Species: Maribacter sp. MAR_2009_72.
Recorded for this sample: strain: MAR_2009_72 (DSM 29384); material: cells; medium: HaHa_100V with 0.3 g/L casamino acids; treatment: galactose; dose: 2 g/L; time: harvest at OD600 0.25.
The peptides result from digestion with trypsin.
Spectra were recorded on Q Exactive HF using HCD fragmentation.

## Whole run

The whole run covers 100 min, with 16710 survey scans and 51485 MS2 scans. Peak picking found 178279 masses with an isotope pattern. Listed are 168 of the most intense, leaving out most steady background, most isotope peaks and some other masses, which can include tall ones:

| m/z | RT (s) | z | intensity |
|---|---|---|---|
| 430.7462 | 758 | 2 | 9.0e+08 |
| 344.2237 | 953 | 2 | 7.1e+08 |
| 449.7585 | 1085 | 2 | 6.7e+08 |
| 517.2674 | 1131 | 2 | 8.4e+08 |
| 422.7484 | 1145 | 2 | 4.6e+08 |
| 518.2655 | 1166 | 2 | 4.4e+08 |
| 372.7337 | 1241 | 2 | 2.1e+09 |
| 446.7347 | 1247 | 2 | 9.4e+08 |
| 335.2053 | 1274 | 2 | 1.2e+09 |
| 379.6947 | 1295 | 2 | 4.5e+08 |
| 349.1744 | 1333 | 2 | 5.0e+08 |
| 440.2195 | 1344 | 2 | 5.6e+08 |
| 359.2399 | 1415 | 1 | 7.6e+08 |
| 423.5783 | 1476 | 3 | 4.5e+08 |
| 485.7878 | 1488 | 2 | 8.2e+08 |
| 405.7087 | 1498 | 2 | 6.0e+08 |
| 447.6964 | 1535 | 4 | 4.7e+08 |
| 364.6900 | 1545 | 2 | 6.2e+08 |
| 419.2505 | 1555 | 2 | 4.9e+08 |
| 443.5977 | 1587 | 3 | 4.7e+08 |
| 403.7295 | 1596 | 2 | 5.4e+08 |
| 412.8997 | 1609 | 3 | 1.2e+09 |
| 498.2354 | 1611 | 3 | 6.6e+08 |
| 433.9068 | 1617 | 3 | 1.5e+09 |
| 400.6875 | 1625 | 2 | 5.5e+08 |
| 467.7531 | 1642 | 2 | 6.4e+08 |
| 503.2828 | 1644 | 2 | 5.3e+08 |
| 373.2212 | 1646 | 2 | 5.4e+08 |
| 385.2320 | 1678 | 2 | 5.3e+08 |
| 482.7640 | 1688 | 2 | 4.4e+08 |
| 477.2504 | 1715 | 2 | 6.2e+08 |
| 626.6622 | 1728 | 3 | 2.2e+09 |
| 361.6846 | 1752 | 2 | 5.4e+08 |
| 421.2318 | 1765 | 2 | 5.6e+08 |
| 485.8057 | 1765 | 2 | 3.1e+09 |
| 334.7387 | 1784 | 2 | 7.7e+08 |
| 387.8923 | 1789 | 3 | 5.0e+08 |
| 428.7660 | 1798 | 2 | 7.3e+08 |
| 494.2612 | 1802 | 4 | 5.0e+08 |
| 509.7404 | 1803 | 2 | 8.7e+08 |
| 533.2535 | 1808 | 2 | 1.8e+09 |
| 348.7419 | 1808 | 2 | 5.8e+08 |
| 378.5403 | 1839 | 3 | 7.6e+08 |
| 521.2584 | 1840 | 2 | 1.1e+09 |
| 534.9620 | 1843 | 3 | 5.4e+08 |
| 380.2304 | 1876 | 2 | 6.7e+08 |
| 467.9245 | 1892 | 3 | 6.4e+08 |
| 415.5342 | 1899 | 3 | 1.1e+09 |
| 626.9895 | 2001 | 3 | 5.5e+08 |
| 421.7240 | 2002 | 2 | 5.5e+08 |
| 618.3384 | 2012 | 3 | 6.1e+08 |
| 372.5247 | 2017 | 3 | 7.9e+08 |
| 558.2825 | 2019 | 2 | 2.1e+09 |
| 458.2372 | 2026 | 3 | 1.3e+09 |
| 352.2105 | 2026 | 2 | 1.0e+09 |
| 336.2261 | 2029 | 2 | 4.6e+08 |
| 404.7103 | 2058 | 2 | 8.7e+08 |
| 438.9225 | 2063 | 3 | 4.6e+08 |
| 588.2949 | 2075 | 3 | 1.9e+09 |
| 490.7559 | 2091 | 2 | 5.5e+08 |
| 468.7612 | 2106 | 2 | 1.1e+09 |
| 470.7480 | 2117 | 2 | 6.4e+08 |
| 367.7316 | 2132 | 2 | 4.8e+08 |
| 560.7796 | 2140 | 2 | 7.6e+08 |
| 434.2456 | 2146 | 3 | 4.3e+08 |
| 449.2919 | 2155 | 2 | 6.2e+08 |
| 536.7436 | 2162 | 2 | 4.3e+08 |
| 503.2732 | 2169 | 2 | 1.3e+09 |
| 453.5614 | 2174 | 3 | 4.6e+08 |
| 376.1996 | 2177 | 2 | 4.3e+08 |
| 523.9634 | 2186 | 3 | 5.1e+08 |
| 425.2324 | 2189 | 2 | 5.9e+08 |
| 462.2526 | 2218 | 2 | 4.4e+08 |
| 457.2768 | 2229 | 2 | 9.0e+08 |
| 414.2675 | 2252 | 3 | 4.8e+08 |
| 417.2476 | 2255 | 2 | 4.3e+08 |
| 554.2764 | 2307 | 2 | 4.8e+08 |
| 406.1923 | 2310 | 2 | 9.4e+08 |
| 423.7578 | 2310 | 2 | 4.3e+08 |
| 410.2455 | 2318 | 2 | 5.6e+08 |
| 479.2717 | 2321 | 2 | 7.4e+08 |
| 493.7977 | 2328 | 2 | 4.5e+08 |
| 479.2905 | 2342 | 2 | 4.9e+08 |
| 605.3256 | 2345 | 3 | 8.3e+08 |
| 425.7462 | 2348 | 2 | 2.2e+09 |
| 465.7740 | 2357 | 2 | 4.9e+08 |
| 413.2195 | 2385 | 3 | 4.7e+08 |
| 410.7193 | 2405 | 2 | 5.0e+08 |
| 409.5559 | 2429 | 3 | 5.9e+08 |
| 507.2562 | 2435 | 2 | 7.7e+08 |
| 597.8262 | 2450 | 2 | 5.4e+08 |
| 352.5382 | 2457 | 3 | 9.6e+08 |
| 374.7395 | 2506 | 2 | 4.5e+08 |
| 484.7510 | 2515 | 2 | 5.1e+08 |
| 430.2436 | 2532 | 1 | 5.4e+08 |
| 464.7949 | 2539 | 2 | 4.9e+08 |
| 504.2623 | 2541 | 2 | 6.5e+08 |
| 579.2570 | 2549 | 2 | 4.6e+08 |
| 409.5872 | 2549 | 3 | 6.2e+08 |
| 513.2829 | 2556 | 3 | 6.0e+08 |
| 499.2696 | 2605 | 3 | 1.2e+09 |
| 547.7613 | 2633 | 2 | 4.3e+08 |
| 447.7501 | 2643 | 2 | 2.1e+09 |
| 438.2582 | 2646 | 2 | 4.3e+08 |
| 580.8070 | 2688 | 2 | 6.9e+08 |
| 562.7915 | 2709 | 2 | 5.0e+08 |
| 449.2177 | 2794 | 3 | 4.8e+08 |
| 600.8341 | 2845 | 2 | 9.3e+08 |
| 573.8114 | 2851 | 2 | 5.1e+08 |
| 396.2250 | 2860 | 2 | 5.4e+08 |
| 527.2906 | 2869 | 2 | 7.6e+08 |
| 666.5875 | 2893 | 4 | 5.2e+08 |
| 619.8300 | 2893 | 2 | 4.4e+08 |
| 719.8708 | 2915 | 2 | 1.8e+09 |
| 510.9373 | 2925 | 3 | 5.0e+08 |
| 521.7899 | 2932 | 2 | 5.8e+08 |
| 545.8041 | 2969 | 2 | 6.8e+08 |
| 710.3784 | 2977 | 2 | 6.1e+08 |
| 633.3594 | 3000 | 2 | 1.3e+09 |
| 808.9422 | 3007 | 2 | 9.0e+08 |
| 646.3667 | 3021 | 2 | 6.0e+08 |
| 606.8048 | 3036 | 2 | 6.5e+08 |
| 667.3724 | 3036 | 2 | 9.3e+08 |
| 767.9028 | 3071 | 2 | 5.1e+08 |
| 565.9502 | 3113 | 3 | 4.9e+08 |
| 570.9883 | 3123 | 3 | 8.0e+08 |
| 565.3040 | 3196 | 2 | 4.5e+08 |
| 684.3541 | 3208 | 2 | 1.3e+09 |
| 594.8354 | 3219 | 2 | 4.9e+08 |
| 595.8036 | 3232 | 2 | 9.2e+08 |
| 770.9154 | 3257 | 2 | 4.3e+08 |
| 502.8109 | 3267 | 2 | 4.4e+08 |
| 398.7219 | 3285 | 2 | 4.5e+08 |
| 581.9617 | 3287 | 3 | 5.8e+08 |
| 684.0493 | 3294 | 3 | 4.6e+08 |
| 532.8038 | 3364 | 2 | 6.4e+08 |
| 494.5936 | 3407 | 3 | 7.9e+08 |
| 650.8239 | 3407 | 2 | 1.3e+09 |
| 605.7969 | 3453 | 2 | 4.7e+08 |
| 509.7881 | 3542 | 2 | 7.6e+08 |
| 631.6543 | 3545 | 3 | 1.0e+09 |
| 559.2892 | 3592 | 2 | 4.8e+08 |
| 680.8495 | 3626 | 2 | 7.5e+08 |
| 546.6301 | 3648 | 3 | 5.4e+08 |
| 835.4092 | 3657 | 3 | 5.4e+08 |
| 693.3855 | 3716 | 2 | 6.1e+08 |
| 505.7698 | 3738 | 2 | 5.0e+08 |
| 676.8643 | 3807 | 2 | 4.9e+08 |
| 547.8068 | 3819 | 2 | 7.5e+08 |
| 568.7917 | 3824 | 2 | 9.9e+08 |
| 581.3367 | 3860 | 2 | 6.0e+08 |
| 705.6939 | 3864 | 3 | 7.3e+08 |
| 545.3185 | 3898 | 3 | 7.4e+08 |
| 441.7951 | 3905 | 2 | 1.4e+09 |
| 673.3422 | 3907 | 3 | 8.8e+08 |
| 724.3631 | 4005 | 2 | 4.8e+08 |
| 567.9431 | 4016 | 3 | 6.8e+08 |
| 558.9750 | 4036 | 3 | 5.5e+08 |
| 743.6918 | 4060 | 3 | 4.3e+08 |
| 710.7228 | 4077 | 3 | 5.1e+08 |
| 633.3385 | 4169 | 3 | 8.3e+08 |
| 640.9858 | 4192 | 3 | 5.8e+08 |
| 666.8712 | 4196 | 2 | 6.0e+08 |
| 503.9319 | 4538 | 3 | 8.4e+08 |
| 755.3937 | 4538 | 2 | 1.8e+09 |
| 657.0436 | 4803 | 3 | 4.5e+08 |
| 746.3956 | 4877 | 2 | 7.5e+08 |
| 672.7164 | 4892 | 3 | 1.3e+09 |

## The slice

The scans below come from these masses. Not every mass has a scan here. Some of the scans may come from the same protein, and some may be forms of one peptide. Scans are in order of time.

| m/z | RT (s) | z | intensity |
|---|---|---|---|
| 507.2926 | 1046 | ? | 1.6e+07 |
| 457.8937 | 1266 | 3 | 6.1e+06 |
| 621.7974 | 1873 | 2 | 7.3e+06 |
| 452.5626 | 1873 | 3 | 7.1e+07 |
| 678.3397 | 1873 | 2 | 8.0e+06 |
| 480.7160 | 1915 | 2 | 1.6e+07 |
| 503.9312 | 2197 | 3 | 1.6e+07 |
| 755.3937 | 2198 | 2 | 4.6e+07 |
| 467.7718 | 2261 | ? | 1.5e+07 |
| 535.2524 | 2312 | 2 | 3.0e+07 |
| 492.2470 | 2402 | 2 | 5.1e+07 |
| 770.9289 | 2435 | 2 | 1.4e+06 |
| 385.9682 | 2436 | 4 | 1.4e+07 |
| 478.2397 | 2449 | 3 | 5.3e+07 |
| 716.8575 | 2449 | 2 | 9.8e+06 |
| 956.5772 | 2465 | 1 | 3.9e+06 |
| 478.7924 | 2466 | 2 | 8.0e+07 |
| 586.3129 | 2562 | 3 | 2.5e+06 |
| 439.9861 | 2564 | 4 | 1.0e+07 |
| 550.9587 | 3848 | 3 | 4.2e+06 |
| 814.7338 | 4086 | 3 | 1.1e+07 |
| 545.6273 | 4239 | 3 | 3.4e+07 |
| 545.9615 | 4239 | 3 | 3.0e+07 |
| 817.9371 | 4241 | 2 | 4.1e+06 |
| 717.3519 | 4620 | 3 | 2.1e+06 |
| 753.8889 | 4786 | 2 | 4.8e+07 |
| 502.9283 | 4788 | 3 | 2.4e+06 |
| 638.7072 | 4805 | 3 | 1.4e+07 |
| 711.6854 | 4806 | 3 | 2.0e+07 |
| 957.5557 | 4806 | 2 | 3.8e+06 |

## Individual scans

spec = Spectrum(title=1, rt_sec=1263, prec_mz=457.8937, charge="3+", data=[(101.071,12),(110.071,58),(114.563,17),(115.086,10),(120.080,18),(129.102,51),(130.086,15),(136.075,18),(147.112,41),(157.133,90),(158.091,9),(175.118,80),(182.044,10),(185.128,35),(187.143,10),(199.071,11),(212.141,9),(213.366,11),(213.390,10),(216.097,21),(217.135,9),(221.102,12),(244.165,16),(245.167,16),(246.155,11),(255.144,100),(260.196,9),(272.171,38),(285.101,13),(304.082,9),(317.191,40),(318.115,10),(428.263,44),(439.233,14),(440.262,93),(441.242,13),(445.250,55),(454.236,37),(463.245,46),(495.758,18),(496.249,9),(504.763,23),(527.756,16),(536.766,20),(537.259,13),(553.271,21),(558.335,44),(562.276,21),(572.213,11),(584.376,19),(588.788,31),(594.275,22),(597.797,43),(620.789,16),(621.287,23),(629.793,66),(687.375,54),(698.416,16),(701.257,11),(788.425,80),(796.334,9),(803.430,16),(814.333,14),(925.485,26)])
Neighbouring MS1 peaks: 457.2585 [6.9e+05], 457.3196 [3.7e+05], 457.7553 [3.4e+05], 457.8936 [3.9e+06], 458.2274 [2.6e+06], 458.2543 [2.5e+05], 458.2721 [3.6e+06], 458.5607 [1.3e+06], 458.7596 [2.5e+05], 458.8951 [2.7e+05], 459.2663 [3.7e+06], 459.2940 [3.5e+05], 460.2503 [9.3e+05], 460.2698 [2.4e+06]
Rank 1: LADM[+15.9949]HTEIQAAR
Confidence: 0.99
Annotated peaks:
  101.07 imm. Q
  110.07 imm. H
  157.13 a2
  158.09 y1-NH3
  175.12 y1
  185.13 b2
  246.16 y2
  285.10 internal M[+15.9949]H
  317.19 y3
  445.25 y4
  454.24 y8-H2O^2
  463.25 y8^2
  504.76 y9-CH4SO^2
  527.76 y9-H2O^2
  536.77 y9^2
  558.34 y5
  562.28 y10-CH4SO^2
  594.28 y10^2
  597.80 y11-CH4SO^2
  620.79 y11-H2O^2
  621.29 y11-NH3^2
  629.79 y11^2
  687.38 y6
  788.43 y7
  796.33 b7-H2O
  814.33 b7
  925.49 y8

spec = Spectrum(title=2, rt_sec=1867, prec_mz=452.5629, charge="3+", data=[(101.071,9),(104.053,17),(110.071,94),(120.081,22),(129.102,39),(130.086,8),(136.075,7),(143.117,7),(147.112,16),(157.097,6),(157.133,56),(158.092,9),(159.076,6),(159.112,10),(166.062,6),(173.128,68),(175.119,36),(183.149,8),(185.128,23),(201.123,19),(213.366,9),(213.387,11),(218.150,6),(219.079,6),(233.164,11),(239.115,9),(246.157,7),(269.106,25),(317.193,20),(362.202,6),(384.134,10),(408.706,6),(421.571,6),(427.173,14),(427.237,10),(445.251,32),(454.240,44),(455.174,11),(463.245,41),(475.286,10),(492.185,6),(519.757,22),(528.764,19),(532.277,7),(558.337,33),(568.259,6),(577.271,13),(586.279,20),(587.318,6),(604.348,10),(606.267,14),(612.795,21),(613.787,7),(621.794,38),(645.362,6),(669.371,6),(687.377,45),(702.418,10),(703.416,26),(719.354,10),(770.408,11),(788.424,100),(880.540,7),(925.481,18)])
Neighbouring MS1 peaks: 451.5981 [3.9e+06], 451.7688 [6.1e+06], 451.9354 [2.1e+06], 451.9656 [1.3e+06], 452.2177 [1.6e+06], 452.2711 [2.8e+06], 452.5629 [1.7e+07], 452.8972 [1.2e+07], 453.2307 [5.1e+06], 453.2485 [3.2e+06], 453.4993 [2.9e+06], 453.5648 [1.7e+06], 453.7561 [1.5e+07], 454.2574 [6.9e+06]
Compared with scan 1, the neutral mass is about 15.99 Da lighter. The peaks in common include scan 1's y2, y3, y4, y5, y6, y7, y8 and y8^2. Moved by the same mass, divided by the ion's charge: scan 1's y9^2 to 528.76, y10^2 to 586.28, y11^2 to 621.79.
Rank 1: LADMHTEIQAAR
Confidence: 0.99
Annotated peaks:
  101.07 imm. Q
  104.05 imm. M
  110.07 imm. H
  157.13 a2
  158.09 y1-NH3
  175.12 y1
  185.13 b2
  239.12 internal HT
  246.16 y2
  269.11 internal MH
  317.19 y3
  384.13 internal DMH
  427.24 y4-H2O
  445.25 y4
  454.24 y8-H2O^2
  463.25 y8^2
  519.76 y9-H2O^2
  528.76 y9^2
  558.34 y5
  568.26 b5
  577.27 y10-H2O^2
  586.28 y10^2
  612.80 y11-H2O^2
  621.79 y11^2
  669.37 y6-H2O
  687.38 y6
  770.41 y7-H2O
  788.42 y7
  925.48 y8

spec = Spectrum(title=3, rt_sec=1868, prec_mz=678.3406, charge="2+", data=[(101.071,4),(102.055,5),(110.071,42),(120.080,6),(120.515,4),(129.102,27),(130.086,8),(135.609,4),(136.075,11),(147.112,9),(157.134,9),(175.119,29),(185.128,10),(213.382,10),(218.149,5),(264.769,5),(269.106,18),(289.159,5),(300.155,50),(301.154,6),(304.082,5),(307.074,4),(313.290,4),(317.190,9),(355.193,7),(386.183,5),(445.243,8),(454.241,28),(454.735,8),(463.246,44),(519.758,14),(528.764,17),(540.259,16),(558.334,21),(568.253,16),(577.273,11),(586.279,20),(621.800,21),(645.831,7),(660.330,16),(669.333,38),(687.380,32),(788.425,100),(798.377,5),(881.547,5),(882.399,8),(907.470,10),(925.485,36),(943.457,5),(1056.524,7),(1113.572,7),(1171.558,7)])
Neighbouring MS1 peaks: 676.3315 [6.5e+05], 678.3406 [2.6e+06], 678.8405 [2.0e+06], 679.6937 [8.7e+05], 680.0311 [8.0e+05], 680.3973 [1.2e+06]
Same neutral mass as scan 2, at another charge and at about the same time. The peaks in common include scan 2's y5, y6, y7, y8, y8^2, y9^2, y10^2 and y11^2.
Rank 1: LADMHTEIQAAR
Confidence: 0.99
Annotated peaks:
  101.07 imm. Q
  102.06 imm. E
  110.07 imm. H
  157.13 a2
  175.12 y1
  185.13 b2
  269.11 internal MH
  300.16 b3
  317.19 y3
  454.24 y8-H2O^2
  454.74 y8-NH3^2
  463.25 y8^2
  519.76 y9-H2O^2
  528.76 y9^2
  540.26 a5
  558.33 y5
  568.25 b5
  577.27 y10-H2O^2
  586.28 y10^2
  621.80 y11^2
  669.33 prec-H2O^2
  687.38 y6
  788.43 y7
  907.47 y8-H2O
  925.49 y8
  1056.52 y9
  1171.56 y10

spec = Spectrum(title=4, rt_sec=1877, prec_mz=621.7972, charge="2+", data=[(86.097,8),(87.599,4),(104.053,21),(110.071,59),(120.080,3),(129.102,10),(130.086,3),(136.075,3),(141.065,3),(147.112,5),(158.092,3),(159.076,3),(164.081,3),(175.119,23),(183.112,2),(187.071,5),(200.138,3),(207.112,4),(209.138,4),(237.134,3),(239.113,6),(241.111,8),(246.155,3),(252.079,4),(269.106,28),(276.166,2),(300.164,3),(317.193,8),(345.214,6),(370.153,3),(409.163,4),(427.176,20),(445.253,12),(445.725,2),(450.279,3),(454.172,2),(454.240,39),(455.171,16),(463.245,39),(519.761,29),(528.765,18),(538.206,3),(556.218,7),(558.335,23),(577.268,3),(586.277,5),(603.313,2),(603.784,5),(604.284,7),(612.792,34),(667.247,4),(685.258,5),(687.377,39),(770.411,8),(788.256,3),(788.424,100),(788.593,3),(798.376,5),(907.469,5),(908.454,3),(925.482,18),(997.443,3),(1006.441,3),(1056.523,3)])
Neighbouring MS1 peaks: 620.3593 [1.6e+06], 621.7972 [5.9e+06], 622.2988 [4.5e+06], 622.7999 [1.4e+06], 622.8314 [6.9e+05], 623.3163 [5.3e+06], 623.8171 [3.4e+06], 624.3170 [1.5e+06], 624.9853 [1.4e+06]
Compared with scan 3, this peptide measures about 113.09 Da lighter. The two peak together, so the shorter may have broken off the longer in the ion source. Recurring here: that scan's y5, y6, y7, y8, y8^2, y9, y9^2 and y10^2. Moved by the same mass: scan 3's b3 to 187.07 (b2 here), b5 to 455.17 (b4 here).
Rank 1: ADMHTEIQAAR
Confidence: 0.99
Annotated peaks:
  86.10 imm. L/I
  104.05 imm. M
  110.07 imm. H
  158.09 y1-NH3
  159.08 a2
  175.12 y1
  187.07 b2
  239.11 internal HT
  241.11 internal MH-CO
  246.16 y2
  269.11 internal MH
  300.16 y3-NH3
  317.19 y3
  370.15 internal MHT
  427.18 a4
  445.25 y4
  454.24 y8-H2O^2
  455.17 b4
  463.25 y8^2
  519.76 y9-H2O^2
  528.77 y9^2
  538.21 b5-H2O
  556.22 b5
  558.34 y5
  577.27 y10-H2O^2
  586.28 y10^2
  612.79 prec-H2O^2
  667.25 b6-H2O
  685.26 b6
  687.38 y6
  770.41 y7-H2O
  788.42 y7
  907.47 y8-H2O
  908.45 y8-NH3
  925.48 y8
  997.44 b9
  1056.52 y9

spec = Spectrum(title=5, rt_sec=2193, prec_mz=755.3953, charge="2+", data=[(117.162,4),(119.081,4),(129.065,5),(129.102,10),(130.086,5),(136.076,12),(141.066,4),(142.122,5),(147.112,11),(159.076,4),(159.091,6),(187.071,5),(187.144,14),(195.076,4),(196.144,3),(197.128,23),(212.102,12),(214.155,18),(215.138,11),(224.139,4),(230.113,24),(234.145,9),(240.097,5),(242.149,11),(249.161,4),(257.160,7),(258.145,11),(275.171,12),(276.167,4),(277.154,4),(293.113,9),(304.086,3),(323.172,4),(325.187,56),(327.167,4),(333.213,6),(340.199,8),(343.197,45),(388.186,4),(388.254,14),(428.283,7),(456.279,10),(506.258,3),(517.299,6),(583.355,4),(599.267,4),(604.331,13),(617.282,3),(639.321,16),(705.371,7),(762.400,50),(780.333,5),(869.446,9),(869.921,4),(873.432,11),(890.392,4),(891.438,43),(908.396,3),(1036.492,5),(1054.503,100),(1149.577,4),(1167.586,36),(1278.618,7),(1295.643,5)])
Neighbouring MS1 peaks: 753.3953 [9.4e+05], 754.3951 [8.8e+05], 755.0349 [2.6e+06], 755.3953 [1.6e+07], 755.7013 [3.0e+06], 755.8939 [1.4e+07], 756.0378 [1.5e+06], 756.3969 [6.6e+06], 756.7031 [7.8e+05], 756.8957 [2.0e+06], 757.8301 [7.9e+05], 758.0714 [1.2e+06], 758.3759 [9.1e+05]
Rank 1: ITQIYEGTSEIQK
Confidence: 0.99
Annotated peaks:
  129.10 y1-H2O
  130.09 y1-NH3
  136.08 imm. Y
  141.07 internal GT-H2O
  147.11 y1
  159.08 internal GT
  187.07 internal EG
  187.14 a2
  197.13 b2-H2O
  212.10 internal TQ-H2O
  214.16 internal QI-CO
  215.14 b2
  230.11 internal TQ
  242.15 internal QI
  249.16 internal IY-CO
  257.16 y2-H2O
  258.15 y2-NH3
  275.17 y2
  277.15 internal IY
  293.11 internal YE
  325.19 b3-H2O
  343.20 b3
  388.25 y3
  428.28 a4
  456.28 b4
  506.26 internal TQIY
  517.30 y4
  604.33 y5
  639.32 y11-H2O^2
  705.37 y6
  762.40 y7
  873.43 y8-H2O
  891.44 y8
  1036.49 y9-H2O
  1054.50 y9
  1149.58 y10-H2O
  1167.59 y10
  1278.62 y11-NH3
  1295.64 y11

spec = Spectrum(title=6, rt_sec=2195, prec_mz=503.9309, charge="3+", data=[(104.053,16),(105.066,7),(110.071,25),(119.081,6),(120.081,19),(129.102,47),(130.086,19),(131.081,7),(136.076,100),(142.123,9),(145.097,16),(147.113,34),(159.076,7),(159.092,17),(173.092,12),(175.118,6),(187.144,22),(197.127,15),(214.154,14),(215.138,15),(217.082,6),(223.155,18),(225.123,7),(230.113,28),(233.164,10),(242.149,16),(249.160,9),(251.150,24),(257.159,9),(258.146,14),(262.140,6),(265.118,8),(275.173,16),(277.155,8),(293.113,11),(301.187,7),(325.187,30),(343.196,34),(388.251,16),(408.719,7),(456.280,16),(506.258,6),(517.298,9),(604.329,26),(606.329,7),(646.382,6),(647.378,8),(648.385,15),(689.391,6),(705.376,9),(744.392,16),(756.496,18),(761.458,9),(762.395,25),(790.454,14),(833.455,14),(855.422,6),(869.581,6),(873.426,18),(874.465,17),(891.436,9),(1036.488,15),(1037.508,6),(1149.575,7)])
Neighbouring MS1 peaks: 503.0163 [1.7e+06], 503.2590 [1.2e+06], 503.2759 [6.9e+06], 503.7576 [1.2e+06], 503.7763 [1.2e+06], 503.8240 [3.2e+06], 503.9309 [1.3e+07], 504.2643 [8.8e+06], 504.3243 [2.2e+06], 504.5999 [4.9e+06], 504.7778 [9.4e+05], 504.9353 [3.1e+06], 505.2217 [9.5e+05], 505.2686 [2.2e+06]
The same neutral mass as scan 5, in a different charge state and at about the same time. Recurring here: that scan's y1, y2, y3, y4, y5, y6, y7 and y8.
Rank 1: ITQIYEGTSEIQK
Confidence: 0.99
Annotated peaks:
  129.10 y1-H2O
  130.09 y1-NH3
  131.08 internal GT-CO
  136.08 imm. Y
  147.11 y1
  159.08 internal GT
  187.14 a2
  197.13 b2-H2O
  214.15 internal QI-CO
  215.14 b2
  217.08 internal SE
  230.11 internal TQ
  242.15 internal QI
  249.16 internal IY-CO
  257.16 y2-H2O
  258.15 y2-NH3
  265.12 internal YE-CO
  275.17 y2
  277.16 internal IY
  293.11 internal YE
  325.19 b3-H2O
  343.20 b3
  388.25 y3
  456.28 b4
  506.26 internal TQIY
  517.30 y4
  604.33 y5
  705.38 y6
  744.39 y7-H2O
  762.40 y7
  873.43 y8-H2O
  891.44 y8
  1036.49 y9-H2O
  1149.58 y10-H2O

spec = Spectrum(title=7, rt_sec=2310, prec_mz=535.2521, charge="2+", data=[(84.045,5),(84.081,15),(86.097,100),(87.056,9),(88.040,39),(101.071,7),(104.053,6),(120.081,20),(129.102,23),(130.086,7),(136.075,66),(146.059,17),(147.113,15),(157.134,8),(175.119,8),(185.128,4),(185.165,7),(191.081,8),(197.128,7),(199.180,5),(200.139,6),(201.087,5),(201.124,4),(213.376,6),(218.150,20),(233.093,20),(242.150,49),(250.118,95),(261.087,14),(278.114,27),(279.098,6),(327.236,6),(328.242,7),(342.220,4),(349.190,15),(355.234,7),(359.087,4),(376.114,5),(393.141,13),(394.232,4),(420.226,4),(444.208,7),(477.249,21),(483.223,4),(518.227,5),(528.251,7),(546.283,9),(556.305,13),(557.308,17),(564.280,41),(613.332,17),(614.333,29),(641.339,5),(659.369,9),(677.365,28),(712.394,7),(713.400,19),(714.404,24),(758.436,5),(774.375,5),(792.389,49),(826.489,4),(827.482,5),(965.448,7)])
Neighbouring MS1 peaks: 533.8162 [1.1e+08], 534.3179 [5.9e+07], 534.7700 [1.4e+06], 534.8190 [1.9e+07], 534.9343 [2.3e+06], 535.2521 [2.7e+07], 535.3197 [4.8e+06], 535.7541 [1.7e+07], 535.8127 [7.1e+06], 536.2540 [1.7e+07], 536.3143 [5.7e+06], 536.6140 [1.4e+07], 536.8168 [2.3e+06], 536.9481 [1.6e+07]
Rank 1: NYDLSGAMAK
Confidence: 0.99
Annotated peaks:
  84.08 imm. K-NH3
  86.10 imm. L/I
  87.06 a1
  88.04 imm. D
  104.05 imm. M
  129.10 y1-H2O
  130.09 y1-NH3
  136.08 imm. Y
  147.11 y1
  200.14 y2-H2O
  201.12 y2-NH3
  218.15 y2
  250.12 a2
  261.09 b2-NH3
  278.11 b2
  279.10 internal YD
  349.19 y3
  376.11 b3-NH3
  393.14 b3
  420.23 y4
  477.25 y5
  564.28 y6
  677.37 y7
  774.38 y8-H2O
  792.39 y8

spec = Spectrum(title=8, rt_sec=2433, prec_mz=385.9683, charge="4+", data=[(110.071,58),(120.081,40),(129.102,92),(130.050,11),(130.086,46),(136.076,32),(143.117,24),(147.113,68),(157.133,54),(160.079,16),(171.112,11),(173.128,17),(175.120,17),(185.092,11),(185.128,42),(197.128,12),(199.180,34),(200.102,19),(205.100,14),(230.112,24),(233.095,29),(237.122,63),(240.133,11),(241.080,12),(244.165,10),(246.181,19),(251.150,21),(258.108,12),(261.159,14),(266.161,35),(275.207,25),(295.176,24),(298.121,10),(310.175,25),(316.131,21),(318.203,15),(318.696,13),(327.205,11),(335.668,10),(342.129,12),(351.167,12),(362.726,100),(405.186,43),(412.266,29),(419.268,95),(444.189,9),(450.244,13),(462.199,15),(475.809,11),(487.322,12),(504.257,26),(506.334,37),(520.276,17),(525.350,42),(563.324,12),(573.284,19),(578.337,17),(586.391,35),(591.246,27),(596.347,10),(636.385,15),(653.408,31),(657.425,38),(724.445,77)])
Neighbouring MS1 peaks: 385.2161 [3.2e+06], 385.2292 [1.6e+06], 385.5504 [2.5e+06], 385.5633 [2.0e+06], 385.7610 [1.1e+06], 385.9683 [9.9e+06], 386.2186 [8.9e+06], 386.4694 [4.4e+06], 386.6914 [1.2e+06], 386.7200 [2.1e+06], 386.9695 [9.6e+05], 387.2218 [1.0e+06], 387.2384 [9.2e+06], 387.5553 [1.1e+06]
Rank 1: MTTQELIAQIHKK
Confidence: 0.99
Annotated peaks:
  110.07 imm. H
  129.10 y1-H2O
  130.09 y1-NH3
  147.11 y1
  157.13 internal IA-CO
  185.13 internal IA
  200.10 internal AQ
  205.10 a2
  230.11 internal TQ
  233.10 b2
  251.15 internal IH
  258.11 internal QE
  266.16 internal HK
  275.21 y2
  316.13 b3-H2O
  318.70 y5-NH3^2
  327.21 y5^2
  362.73 y6^2
  412.27 y3
  419.27 y7^2
  444.19 b4-H2O
  450.24 internal AQIH
  462.20 b4
  475.81 y8^2
  525.35 y4
  591.25 b5
  636.39 y5-NH3
  653.41 y5
  724.45 y6

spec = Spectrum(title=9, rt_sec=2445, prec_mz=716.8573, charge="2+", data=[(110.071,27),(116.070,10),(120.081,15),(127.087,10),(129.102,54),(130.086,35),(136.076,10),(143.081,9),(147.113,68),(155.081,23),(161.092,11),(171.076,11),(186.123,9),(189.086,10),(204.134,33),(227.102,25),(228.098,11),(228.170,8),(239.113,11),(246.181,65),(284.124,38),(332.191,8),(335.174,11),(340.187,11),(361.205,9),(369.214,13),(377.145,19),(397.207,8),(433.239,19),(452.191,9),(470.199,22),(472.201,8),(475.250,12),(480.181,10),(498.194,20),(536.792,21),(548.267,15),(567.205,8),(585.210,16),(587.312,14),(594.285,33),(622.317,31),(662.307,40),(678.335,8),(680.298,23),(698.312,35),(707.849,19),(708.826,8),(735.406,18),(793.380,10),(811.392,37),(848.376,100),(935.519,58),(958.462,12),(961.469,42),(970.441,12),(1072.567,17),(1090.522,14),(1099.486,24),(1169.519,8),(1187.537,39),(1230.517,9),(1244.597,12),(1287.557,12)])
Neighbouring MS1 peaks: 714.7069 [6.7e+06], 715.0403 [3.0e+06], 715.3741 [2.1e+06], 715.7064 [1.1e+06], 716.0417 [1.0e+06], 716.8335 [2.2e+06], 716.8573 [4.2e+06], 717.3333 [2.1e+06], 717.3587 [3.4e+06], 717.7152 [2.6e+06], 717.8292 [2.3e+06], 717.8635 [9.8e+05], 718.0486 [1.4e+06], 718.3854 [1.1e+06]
Rank 1: GSDTHSLIFNDVK
Confidence: 0.99
Annotated peaks:
  110.07 imm. H
  120.08 imm. F
  129.10 y1-H2O
  130.09 y1-NH3
  147.11 y1
  228.17 y2-H2O
  239.11 internal TH
  246.18 y2
  361.21 y3
  377.15 internal FND
  470.20 a5
  475.25 y4
  480.18 b5-H2O
  498.19 b5
  536.79 y9^2
  587.31 y10^2
  622.32 y5
  680.30 b7-H2O
  698.31 b7
  707.85 prec-H2O^2
  735.41 y6
  793.38 b8-H2O
  811.39 b8
  935.52 y8
  958.46 b9
  1072.57 y9
  1169.52 b11-H2O
  1187.54 b11

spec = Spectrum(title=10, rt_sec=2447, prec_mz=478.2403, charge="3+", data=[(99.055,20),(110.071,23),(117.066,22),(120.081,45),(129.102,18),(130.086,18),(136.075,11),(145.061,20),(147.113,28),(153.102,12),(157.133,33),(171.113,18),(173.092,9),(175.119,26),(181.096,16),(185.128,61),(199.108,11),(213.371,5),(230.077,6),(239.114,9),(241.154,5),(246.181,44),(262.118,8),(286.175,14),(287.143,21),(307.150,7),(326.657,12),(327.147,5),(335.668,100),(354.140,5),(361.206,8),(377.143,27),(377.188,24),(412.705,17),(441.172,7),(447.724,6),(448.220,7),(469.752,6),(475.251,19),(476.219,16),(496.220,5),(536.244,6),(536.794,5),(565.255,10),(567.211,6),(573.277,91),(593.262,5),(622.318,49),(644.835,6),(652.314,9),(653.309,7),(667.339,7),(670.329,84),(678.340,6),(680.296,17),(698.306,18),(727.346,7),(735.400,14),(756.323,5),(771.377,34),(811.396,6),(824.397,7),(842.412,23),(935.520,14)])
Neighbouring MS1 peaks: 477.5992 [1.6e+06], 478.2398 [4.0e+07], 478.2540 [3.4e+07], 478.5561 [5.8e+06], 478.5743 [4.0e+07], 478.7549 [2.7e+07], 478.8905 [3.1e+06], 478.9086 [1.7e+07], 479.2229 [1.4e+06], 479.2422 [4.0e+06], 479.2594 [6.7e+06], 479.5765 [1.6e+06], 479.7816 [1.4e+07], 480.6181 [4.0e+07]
Same neutral mass as scan 9, in a different charge state and at about the same time. Shared peaks include that scan's y1, y2, y3, y4, y5, y6, y8 and y9^2.
Rank 1: GSDTHSLIFNDVK
Confidence: 0.99
Annotated peaks:
  110.07 imm. H
  117.07 a2
  120.08 imm. F
  129.10 y1-H2O
  130.09 y1-NH3
  145.06 b2
  147.11 y1
  246.18 y2
  354.14 internal DTH
  361.21 y3
  377.14 internal FND
  441.17 internal SDTH
  475.25 y4
  536.79 y9^2
  567.21 b6-H2O
  622.32 y5
  644.84 y11^2
  680.30 b7-H2O
  698.31 b7
  735.40 y6
  811.40 b8
  935.52 y8
Probably co-isolated: IATPPWDR [z=2] - y1 175.12, b2 185.13, b3 286.18, y4 573.28, y5 670.33, y6 771.38, y7 842.41

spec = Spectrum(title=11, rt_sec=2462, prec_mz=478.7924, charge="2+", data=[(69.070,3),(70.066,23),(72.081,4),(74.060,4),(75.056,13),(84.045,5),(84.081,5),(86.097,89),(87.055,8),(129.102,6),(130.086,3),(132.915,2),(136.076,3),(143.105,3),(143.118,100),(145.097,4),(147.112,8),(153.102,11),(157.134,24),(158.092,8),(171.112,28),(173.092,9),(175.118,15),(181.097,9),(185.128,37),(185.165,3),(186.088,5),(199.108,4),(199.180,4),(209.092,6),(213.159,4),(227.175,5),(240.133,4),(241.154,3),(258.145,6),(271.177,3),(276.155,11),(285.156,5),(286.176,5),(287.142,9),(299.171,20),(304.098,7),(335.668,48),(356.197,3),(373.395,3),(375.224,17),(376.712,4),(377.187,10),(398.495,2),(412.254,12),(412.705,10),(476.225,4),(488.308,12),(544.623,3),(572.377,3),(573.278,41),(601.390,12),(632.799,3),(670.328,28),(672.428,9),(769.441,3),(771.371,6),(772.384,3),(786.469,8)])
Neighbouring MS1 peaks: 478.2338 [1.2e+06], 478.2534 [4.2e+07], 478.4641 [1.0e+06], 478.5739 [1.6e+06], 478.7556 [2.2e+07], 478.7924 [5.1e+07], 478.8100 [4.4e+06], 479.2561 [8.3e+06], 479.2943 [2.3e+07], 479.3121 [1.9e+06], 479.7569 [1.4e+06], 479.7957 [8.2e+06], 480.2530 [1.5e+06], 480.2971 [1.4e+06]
Rank 1: GINALIVEK
Confidence: 0.99
Annotated peaks:
  72.08 imm. V
  84.05 imm. E-H2O
  84.08 imm. K-NH3
  86.10 imm. L/I
  87.06 imm. N
  129.10 y1-H2O
  130.09 y1-NH3
  143.12 a2
  147.11 y1
  153.10 b2-H2O
  158.09 internal NA-CO
  171.11 b2
  185.17 internal IV-CO
  186.09 internal NA
  199.18 internal LI-CO
  213.16 internal IV
  227.18 internal LI
  258.15 y2-H2O
  276.16 y2
  285.16 b3
  299.17 internal INA
  356.20 b4
  375.22 y3
  412.25 internal INAL
  488.31 y4
  601.39 y5
  672.43 y6
  769.44 y7-NH3
  786.47 y7
Probably co-isolated: IATPPWDR [z=2] - y1 175.12, b2 185.13, b3 286.18, y3 476.23, y4 573.28, y5 670.33

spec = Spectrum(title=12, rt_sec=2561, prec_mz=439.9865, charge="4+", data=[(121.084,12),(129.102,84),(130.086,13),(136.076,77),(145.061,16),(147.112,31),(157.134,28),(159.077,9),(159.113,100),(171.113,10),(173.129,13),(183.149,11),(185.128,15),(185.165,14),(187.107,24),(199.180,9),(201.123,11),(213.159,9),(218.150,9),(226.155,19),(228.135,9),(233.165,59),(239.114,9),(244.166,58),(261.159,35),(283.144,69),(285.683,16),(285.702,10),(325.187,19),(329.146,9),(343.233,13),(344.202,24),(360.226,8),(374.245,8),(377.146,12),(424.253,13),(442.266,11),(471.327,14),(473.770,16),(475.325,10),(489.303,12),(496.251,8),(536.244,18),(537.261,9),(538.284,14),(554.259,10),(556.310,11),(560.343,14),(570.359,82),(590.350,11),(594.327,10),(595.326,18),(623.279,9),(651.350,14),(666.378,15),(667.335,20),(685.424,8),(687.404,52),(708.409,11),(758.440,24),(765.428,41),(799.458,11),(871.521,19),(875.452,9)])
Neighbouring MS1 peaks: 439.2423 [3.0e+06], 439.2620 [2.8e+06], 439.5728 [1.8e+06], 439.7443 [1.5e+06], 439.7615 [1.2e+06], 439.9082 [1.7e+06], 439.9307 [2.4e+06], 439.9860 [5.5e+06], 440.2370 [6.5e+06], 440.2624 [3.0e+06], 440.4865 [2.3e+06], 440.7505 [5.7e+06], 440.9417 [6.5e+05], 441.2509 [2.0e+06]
Relative to scan 9, the neutral mass is about 324.22 Da heavier. The peaks in common include scan 9's y1. Moved by the same mass: scan 9's y3 to 685.42 (y6 here), y4 to 799.46 (y7 here).
Rank 1: GSDTHSLIFNDVKVPK
Confidence: 0.90
Annotated peaks:
  129.10 y1-H2O
  130.09 y1-NH3
  145.06 b2
  147.11 y1
  226.16 y2-H2O
  244.17 y2
  285.70 y5^2
  343.23 y3
  471.33 y4
  473.77 y8^2
  685.42 y6
  799.46 y7

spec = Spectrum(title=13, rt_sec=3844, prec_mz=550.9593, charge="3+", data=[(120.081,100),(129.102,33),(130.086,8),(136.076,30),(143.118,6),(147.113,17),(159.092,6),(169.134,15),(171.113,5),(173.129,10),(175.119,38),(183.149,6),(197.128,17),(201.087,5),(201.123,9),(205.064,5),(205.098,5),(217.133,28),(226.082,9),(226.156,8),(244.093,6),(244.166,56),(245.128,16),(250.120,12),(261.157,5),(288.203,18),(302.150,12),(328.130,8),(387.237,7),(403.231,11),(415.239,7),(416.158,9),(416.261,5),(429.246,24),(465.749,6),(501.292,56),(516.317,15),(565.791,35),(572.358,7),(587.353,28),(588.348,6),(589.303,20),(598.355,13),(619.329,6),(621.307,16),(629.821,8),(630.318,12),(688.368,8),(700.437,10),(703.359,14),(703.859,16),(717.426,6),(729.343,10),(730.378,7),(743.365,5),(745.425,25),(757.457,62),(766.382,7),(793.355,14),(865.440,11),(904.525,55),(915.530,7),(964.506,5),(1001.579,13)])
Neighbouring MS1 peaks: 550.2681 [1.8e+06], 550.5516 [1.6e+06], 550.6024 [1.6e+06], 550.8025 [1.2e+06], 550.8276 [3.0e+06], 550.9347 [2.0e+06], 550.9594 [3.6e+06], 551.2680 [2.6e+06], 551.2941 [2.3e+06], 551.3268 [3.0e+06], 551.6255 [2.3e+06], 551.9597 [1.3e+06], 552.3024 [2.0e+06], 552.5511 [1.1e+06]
Rank 1: KLGELGFLGM[+15.9949]MVDPK
Confidence: 0.95
Annotated peaks:
  120.08 imm. F
  129.10 y1-H2O
  130.09 y1-NH3
  147.11 y1
  226.16 y2-H2O
  244.17 y2
  589.30 y5
  598.36 b6
  717.43 a7
  745.43 b7
  793.36 y7
  915.53 b9
Probably co-isolated: VPFGLAIIDR [z=2] - y1 175.12, b2 197.13, y3 403.23, y4 516.32, y5 587.35, y6 700.44, y7 757.46, y8 904.53, y9 1001.58

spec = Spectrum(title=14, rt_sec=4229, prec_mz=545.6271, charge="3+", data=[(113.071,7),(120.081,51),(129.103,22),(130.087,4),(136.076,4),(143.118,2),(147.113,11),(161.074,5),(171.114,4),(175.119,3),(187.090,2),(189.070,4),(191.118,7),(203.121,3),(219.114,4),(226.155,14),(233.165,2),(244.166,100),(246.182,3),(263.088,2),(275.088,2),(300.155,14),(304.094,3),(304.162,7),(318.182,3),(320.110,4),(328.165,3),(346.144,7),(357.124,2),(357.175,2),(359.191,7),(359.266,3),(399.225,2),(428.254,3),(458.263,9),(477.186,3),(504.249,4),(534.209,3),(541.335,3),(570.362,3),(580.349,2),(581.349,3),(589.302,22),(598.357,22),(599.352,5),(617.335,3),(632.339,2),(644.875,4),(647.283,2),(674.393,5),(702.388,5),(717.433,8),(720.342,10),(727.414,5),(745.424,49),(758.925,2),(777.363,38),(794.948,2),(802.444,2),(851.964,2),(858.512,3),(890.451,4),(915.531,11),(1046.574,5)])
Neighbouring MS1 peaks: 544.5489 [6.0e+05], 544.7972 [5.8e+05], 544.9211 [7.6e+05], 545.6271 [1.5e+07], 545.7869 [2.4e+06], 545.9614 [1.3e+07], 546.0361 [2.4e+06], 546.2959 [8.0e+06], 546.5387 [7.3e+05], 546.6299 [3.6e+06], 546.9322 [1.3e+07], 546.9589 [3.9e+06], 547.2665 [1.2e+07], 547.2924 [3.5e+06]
Compared with scan 13, the neutral mass is about 16.00 Da lighter. Shared peaks include that scan's b6, b7, b9, y1, y2 and y5. Moved by the same mass: that scan's y7 to 777.36.
Rank 1: KLGELGFLGMMVDPK
Confidence: 0.99
Annotated peaks:
  120.08 imm. F
  129.10 y1-H2O
  130.09 y1-NH3
  143.12 internal LG-CO
  147.11 y1
  161.07 internal GM-CO
  171.11 internal LG
  189.07 internal GM
  226.16 y2-H2O
  244.17 y2
  263.09 internal MM
  300.16 internal LGE
  318.18 internal LGF
  320.11 internal GMM
  346.14 internal MVD
  357.18 internal GELG
  359.19 y3
  428.25 b4
  458.26 y4
  477.19 internal MMVD
  541.34 b5
  570.36 a6
  580.35 b6-H2O
  589.30 y5
  598.36 b6
  717.43 a7
  720.34 y6
  727.41 b7-H2O
  745.42 b7
  777.36 y7
  858.51 b8
  890.45 y8
  915.53 b9
  1046.57 b10

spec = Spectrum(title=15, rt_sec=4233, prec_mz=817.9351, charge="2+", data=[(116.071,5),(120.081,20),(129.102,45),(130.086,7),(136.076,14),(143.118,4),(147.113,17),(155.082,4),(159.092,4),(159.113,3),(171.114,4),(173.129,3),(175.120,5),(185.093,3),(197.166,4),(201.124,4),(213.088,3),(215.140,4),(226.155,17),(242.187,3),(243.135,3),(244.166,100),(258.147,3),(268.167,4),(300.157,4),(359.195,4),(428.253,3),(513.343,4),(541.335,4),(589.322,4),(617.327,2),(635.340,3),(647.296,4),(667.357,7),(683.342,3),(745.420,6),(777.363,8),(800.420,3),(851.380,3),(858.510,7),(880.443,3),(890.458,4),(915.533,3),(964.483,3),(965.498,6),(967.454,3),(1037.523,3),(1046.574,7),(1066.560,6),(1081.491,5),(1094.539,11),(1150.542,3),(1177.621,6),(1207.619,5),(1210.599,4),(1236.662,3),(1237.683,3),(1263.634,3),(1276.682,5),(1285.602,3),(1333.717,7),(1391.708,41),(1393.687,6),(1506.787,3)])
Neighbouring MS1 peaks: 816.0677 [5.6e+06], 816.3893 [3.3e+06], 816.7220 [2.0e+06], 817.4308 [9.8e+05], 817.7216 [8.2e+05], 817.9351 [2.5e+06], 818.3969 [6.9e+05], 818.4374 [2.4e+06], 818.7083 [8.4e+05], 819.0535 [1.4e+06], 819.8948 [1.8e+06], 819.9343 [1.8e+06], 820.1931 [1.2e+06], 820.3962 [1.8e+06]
The same neutral mass as scan 14, at another charge and at about the same time. Shared peaks include that scan's b8, b9, b10, y1, y2, y3, y7 and y8.
Rank 1: KLGELGFLGMMVDPK
Confidence: 0.99
Annotated peaks:
  120.08 imm. F
  129.10 y1-H2O
  130.09 y1-NH3
  143.12 internal LG-CO
  147.11 y1
  171.11 internal LG
  185.09 internal DP-CO
  213.09 internal DP
  215.14 internal EL-CO
  226.16 y2-H2O
  242.19 b2
  243.14 internal EL
  244.17 y2
  300.16 internal LGE
  359.20 y3
  428.25 b4
  513.34 a5
  541.34 b5
  745.42 b7
  777.36 y7
  858.51 b8
  890.46 y8
  915.53 b9
  1037.52 y9
  1046.57 b10
  1094.54 y10
  1177.62 b11
  1207.62 y11
  1276.68 b12
  1391.71 b13
  1393.69 y13
  1506.79 y14

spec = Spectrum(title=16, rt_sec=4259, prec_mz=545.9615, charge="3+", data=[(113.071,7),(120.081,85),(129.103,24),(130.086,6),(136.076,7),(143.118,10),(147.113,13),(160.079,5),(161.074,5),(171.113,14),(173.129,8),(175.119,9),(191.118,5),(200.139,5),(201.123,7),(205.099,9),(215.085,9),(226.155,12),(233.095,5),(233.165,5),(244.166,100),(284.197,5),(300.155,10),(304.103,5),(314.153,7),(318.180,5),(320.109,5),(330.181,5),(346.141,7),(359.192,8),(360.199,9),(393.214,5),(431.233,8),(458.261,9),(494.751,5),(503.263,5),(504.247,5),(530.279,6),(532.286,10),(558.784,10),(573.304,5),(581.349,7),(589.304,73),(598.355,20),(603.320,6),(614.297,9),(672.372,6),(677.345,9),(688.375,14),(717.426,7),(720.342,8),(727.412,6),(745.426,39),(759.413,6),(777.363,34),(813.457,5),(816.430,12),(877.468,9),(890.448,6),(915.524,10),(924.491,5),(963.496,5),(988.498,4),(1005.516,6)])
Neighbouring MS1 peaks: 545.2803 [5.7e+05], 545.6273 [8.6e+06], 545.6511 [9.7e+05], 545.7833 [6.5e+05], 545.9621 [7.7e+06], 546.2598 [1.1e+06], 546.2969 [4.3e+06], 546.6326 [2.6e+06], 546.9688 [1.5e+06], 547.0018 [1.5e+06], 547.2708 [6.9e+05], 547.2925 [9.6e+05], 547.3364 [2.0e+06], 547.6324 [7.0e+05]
Rank 1: KLGELGFLGMMVDPK as its M+1 isotope
Confidence: 0.99
Annotated peaks:
  120.08 imm. F
  129.10 y1-H2O
  130.09 y1-NH3
  143.12 internal LG-CO
  147.11 y1
  171.11 internal LG
  205.10 internal GF
  226.16 y2-H2O
  244.17 y2
  300.16 internal LGE
  318.18 internal LGF
  320.11 internal GMM
  346.14 internal MVD
  359.19 y3
  458.26 y4
  589.30 y5
  598.36 b6
  717.43 a7
  720.34 y6
  727.41 b7-H2O
  745.43 b7
  777.36 y7
  890.45 y8
  915.52 b9

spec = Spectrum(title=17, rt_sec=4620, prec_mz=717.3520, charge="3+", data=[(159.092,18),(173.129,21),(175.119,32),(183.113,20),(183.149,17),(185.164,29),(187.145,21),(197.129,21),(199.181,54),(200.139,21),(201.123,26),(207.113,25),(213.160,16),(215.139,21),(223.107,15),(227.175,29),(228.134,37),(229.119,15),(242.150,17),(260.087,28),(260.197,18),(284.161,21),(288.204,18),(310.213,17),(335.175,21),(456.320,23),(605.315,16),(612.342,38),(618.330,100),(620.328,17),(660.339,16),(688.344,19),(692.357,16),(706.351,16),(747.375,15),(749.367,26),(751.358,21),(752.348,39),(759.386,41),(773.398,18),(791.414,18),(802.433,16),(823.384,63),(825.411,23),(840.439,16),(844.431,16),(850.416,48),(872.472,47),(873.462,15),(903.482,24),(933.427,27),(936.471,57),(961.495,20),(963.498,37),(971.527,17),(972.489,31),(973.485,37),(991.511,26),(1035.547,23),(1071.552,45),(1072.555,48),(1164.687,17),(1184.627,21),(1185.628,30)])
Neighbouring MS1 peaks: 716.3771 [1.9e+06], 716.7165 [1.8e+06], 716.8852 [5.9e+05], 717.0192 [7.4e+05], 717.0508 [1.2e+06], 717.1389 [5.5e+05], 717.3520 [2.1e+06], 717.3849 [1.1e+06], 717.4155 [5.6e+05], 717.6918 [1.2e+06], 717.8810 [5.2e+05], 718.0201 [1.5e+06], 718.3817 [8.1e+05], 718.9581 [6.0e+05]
Rank 1: YGGSGLDTLSYVLAM[+15.9949]EELSK as its M+1 isotope
Confidence: 0.65
Close rivals: YGGSGLDTLSYVLAM[+15.9949]EEISK as its M+1 isotope, probability 0.25
The sequence fits with Ile and with Leu.
Annotated peaks, taking the likeliest candidate:
  605.32 y5
  752.35 y6
  759.39 y7-CH4SO
  823.38 y7
  872.47 y8-CH4SO
  933.43 b10-H2O
  936.47 y8
  1035.55 y9

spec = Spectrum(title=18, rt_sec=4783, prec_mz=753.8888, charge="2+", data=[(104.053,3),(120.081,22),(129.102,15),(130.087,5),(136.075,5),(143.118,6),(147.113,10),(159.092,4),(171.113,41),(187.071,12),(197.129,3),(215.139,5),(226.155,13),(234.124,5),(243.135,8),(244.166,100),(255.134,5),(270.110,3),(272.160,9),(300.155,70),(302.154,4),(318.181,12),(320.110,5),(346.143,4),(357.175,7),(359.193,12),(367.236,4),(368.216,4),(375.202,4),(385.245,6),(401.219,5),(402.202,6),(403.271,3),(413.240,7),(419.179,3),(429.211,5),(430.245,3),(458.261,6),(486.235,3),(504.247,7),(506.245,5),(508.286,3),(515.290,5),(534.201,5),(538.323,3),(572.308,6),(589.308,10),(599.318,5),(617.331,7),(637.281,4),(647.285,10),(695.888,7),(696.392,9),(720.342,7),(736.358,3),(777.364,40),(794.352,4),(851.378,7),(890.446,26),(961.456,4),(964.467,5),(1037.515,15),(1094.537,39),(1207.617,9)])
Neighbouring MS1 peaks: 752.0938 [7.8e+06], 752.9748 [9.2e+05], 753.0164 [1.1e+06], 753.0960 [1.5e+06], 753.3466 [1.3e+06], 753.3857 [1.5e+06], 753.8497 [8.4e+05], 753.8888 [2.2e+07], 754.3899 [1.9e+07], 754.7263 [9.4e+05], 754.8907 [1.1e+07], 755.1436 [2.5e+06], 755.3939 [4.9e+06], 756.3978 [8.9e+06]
Relative to scan 15, this peptide measures about 128.09 Da lighter. Shared peaks include that scan's y1, y2, y3, y7, y8, y9, y10 and y11. Shifted by that mass: that scan's b4 to 300.16 (b3 here), b5 to 413.24 (b4 here), b7 to 617.33 (b6 here).
Rank 1: LGELGFLGMMVDPK
Confidence: 0.99
Annotated peaks:
  104.05 imm. M
  120.08 imm. F
  129.10 y1-H2O
  130.09 y1-NH3
  143.12 a2
  147.11 y1
  171.11 b2
  187.07 internal GE
  215.14 internal EL-CO
  226.16 y2-H2O
  243.14 internal EL
  244.17 y2
  272.16 a3
  300.16 b3
  302.15 internal LGM
  318.18 internal LGF
  320.11 internal GMM
  346.14 internal MVD
  357.18 internal GELG
  359.19 y3
  375.20 internal GFLG
  385.25 a4
  413.24 b4
  419.18 internal GMMV
  458.26 y4
  599.32 b6-H2O
  617.33 b6
  720.34 y6
  777.36 y7
  890.45 y8
  1037.52 y9
  1094.54 y10
  1207.62 y11

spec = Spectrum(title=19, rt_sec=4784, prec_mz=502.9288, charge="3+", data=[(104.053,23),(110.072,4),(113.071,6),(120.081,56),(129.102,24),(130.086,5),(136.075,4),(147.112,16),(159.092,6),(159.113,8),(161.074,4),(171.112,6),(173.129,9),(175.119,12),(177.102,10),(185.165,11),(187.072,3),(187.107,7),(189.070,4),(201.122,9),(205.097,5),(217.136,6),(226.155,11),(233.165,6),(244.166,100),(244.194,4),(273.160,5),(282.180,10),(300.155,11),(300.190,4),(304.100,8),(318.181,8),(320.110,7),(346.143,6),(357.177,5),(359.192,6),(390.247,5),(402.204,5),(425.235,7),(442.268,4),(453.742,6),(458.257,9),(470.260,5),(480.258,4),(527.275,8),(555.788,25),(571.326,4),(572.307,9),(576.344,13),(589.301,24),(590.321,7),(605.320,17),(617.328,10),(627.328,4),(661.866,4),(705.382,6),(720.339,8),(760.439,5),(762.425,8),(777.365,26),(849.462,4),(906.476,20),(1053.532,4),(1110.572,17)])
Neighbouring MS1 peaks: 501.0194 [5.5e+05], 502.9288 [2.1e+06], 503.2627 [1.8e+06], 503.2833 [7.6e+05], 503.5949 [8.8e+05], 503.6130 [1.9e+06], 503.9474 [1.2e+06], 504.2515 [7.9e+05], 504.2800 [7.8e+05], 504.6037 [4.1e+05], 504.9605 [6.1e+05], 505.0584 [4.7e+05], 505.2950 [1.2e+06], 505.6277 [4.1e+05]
The same neutral mass as scan 18, at another charge and at about the same time. The peaks in common include scan 18's b3, b6, y1, y2, y3, y4, y6 and y7.
Rank 1: LGELGFLGMMVDPK
Confidence: 0.99
Annotated peaks:
  104.05 imm. M
  120.08 imm. F
  129.10 y1-H2O
  130.09 y1-NH3
  147.11 y1
  161.07 internal GM-CO
  171.11 b2
  177.10 internal GF-CO
  187.07 internal GE
  189.07 internal GM
  205.10 internal GF
  226.16 y2-H2O
  244.17 y2
  300.16 b3
  318.18 internal LGF
  320.11 internal GMM
  346.14 internal MVD
  357.18 internal GELG
  359.19 y3
  442.27 a5
  458.26 y4
  470.26 b5
  589.30 y5
  617.33 b6
  720.34 y6
  777.37 y7
Probably co-isolated: VSLVGFGSWSVSKR [z=3] - y1 175.12, b2 187.11, b3 300.19, y3 390.25, y5 576.34, y6 762.43, y8 906.48, y10 1110.57

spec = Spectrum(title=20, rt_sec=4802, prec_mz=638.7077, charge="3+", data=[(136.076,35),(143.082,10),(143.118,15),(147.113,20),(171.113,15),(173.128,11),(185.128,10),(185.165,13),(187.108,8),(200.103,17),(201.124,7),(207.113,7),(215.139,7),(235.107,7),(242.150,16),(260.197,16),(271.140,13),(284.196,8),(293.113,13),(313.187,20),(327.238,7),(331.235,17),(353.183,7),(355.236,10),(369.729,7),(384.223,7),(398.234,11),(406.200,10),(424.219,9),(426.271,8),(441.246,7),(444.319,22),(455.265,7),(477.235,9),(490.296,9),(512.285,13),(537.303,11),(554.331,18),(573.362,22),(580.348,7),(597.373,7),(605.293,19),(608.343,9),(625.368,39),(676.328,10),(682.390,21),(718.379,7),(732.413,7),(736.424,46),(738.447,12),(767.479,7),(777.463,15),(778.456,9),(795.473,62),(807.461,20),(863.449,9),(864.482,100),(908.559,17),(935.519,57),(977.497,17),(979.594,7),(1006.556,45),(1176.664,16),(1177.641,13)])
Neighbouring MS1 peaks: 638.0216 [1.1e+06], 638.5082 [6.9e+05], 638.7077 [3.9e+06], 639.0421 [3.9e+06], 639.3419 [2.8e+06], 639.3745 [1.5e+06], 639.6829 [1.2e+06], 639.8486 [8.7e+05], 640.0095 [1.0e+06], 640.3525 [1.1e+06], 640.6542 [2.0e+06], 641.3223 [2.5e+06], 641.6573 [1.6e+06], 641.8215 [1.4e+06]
Rank 1: IGIAAQALGIAAGAYELALK
Confidence: 0.99
Annotated peaks:
  136.08 imm. Y
  143.08 internal AA
  143.12 a2
  147.11 y1
  171.11 b2
  185.13 internal IA
  200.10 internal AQ
  207.11 internal AY-CO
  235.11 internal AY
  242.15 internal GIA
  260.20 y2
  271.14 internal AAQ
  284.20 b3
  293.11 internal YE
  313.19 internal QAL
  327.24 a4
  331.24 y3
  355.24 b4
  384.22 internal IAAQ
  406.20 internal YEL
  426.27 b5
  444.32 y4
  477.24 internal AYEL
  537.30 b6-NH3
  554.33 b6
  573.36 y5
  597.37 a7
  608.34 b7-NH3
  625.37 b7
  736.42 y6
  738.45 b8
  767.48 a9
  777.46 b9-H2O
  795.47 b9
  807.46 y7
  864.48 y8
  908.56 b10
  935.52 y9
  979.59 b11
  1006.56 y10
  1176.66 y12

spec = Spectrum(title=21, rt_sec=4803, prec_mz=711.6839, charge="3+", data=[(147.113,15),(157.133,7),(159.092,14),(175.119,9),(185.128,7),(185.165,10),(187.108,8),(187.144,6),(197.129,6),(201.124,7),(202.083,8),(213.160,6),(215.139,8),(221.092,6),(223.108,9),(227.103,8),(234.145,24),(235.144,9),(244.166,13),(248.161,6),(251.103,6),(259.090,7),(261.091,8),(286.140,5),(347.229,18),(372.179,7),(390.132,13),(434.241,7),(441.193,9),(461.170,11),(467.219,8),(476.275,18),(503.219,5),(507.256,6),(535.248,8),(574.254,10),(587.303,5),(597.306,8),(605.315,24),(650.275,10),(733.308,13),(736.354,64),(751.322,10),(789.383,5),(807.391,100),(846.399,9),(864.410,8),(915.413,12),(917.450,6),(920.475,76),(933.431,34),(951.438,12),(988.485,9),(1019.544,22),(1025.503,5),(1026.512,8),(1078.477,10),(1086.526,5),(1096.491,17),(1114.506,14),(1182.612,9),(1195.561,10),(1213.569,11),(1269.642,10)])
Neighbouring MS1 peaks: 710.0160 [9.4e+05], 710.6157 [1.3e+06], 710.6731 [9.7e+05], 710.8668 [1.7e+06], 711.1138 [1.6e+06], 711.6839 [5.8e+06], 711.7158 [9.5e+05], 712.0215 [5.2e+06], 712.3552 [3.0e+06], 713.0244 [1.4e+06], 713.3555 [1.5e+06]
Rank 1: YGGSGLDTLSYVLAMEEISK
Confidence: 0.50
Close rivals: YGGSGLDTLSYVLAMEELSK, probability 0.50
The sequence fits with Ile and with Leu.
Annotated peaks, taking the likeliest candidate:
  147.11 y1
  157.13 internal LA-CO
  185.13 internal LA
  185.17 internal VL-CO
  187.14 internal TL-CO
  197.13 internal TL-H2O
  201.12 internal LS
  202.08 internal GGS
  213.16 internal VL
  215.14 internal TL
  221.09 b2
  223.11 internal SY-CO
  234.15 y2
  251.10 internal SY
  259.09 internal EE
  261.09 internal ME
  286.14 internal GLD
  347.23 y3
  372.18 internal EEI
  390.13 internal MEE
  461.17 internal AMEE
  476.28 y4
  503.22 internal MEEI
  507.26 a6
  535.25 b6
  587.30 y5-H2O
  605.32 y5
  650.28 b7
  733.31 b8-H2O
  736.35 y6
  751.32 b8
  789.38 y7-H2O
  807.39 y7
  846.40 b9-H2O
  864.41 b9
  920.48 y8
  933.43 b10-H2O
  951.44 b10
  1019.54 y9
  1096.49 b11-H2O
  1114.51 b11
  1182.61 y10
  1195.56 b12-H2O
  1213.57 b12
  1269.64 y11

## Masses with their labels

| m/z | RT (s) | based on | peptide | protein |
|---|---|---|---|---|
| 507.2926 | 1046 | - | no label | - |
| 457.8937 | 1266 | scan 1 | LADM[+15.9949]HTEIQAAR | Acyl-CoA dehydrogenase (A0ABY0TZQ9) |
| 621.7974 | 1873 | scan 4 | ADMHTEIQAAR | Acyl-CoA dehydrogenase (A0ABY0TZQ9) |
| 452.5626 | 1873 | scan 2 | LADMHTEIQAAR | Acyl-CoA dehydrogenase (A0ABY0TZQ9) |
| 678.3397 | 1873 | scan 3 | LADMHTEIQAAR | Acyl-CoA dehydrogenase (A0ABY0TZQ9) |
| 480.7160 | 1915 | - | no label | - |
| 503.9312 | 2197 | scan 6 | ITQIYEGTSEIQK | Acyl-CoA dehydrogenase (A0ABY0TZQ9) |
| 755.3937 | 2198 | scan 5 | ITQIYEGTSEIQK | Acyl-CoA dehydrogenase (A0ABY0TZQ9) |
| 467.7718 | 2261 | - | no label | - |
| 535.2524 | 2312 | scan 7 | NYDLSGAMAK | a variant or close relative of Acyl-CoA dehydrogenase (A0ABY0TZQ9) |
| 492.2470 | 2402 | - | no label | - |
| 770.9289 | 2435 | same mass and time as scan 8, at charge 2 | MTTQELIAQIHKK | - |
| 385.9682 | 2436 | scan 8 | MTTQELIAQIHKK | - |
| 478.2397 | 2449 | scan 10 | GSDTHSLIFNDVK | Acyl-CoA dehydrogenase (A0ABY0TZQ9) |
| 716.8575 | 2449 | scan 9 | GSDTHSLIFNDVK | Acyl-CoA dehydrogenase (A0ABY0TZQ9) |
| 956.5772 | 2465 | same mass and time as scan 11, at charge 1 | GINALIVEK | a variant or close relative of Acyl-CoA dehydrogenase (A0ABY0TZQ9) |
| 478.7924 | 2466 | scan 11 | GINALIVEK | a variant or close relative of Acyl-CoA dehydrogenase (A0ABY0TZQ9) |
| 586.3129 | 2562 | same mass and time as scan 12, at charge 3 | GSDTHSLIFNDVKVPK | Acyl-CoA dehydrogenase (A0ABY0TZQ9) |
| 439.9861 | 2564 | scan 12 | GSDTHSLIFNDVKVPK | Acyl-CoA dehydrogenase (A0ABY0TZQ9) |
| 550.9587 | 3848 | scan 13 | KLGELGFLGM[+15.9949]MVDPK | Acyl-CoA dehydrogenase (A0ABY0TZQ9) |
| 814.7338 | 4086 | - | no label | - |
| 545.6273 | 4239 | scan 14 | KLGELGFLGMMVDPK | Acyl-CoA dehydrogenase (A0ABY0TZQ9) |
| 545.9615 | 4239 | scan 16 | KLGELGFLGMMVDPK as its M+1 isotope | Acyl-CoA dehydrogenase (A0ABY0TZQ9) |
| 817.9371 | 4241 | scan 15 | KLGELGFLGMMVDPK | Acyl-CoA dehydrogenase (A0ABY0TZQ9) |
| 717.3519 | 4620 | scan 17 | YGGSGLDTLSYVLAM[+15.9949]EELSK as its M+1 isotope (I or L uncertain) | Acyl-CoA dehydrogenase (A0ABY0TZQ9) |
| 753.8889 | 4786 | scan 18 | LGELGFLGMMVDPK | Acyl-CoA dehydrogenase (A0ABY0TZQ9) |
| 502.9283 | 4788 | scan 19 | LGELGFLGMMVDPK | Acyl-CoA dehydrogenase (A0ABY0TZQ9) |
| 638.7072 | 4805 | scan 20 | IGIAAQALGIAAGAYELALK | Acyl-CoA dehydrogenase (A0ABY0TZQ9) |
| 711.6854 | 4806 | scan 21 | YGGSGLDTLSYVLAMEEISK (I or L uncertain) | Acyl-CoA dehydrogenase (A0ABY0TZQ9) |
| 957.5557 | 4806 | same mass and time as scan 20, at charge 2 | IGIAAQALGIAAGAYELALK | Acyl-CoA dehydrogenase (A0ABY0TZQ9) |

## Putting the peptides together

- Scans 1, 2, 3, 4, 5, 6, 7, 9, 10, 11, 12, 13, 14, 15, 16, 17, 18, 19, 20 and 21: 12 peptides of Acyl-CoA dehydrogenase (SAMN05192545_0230, A0ABY0TZQ9, Maribacter dokdonensis) or of its close relatives.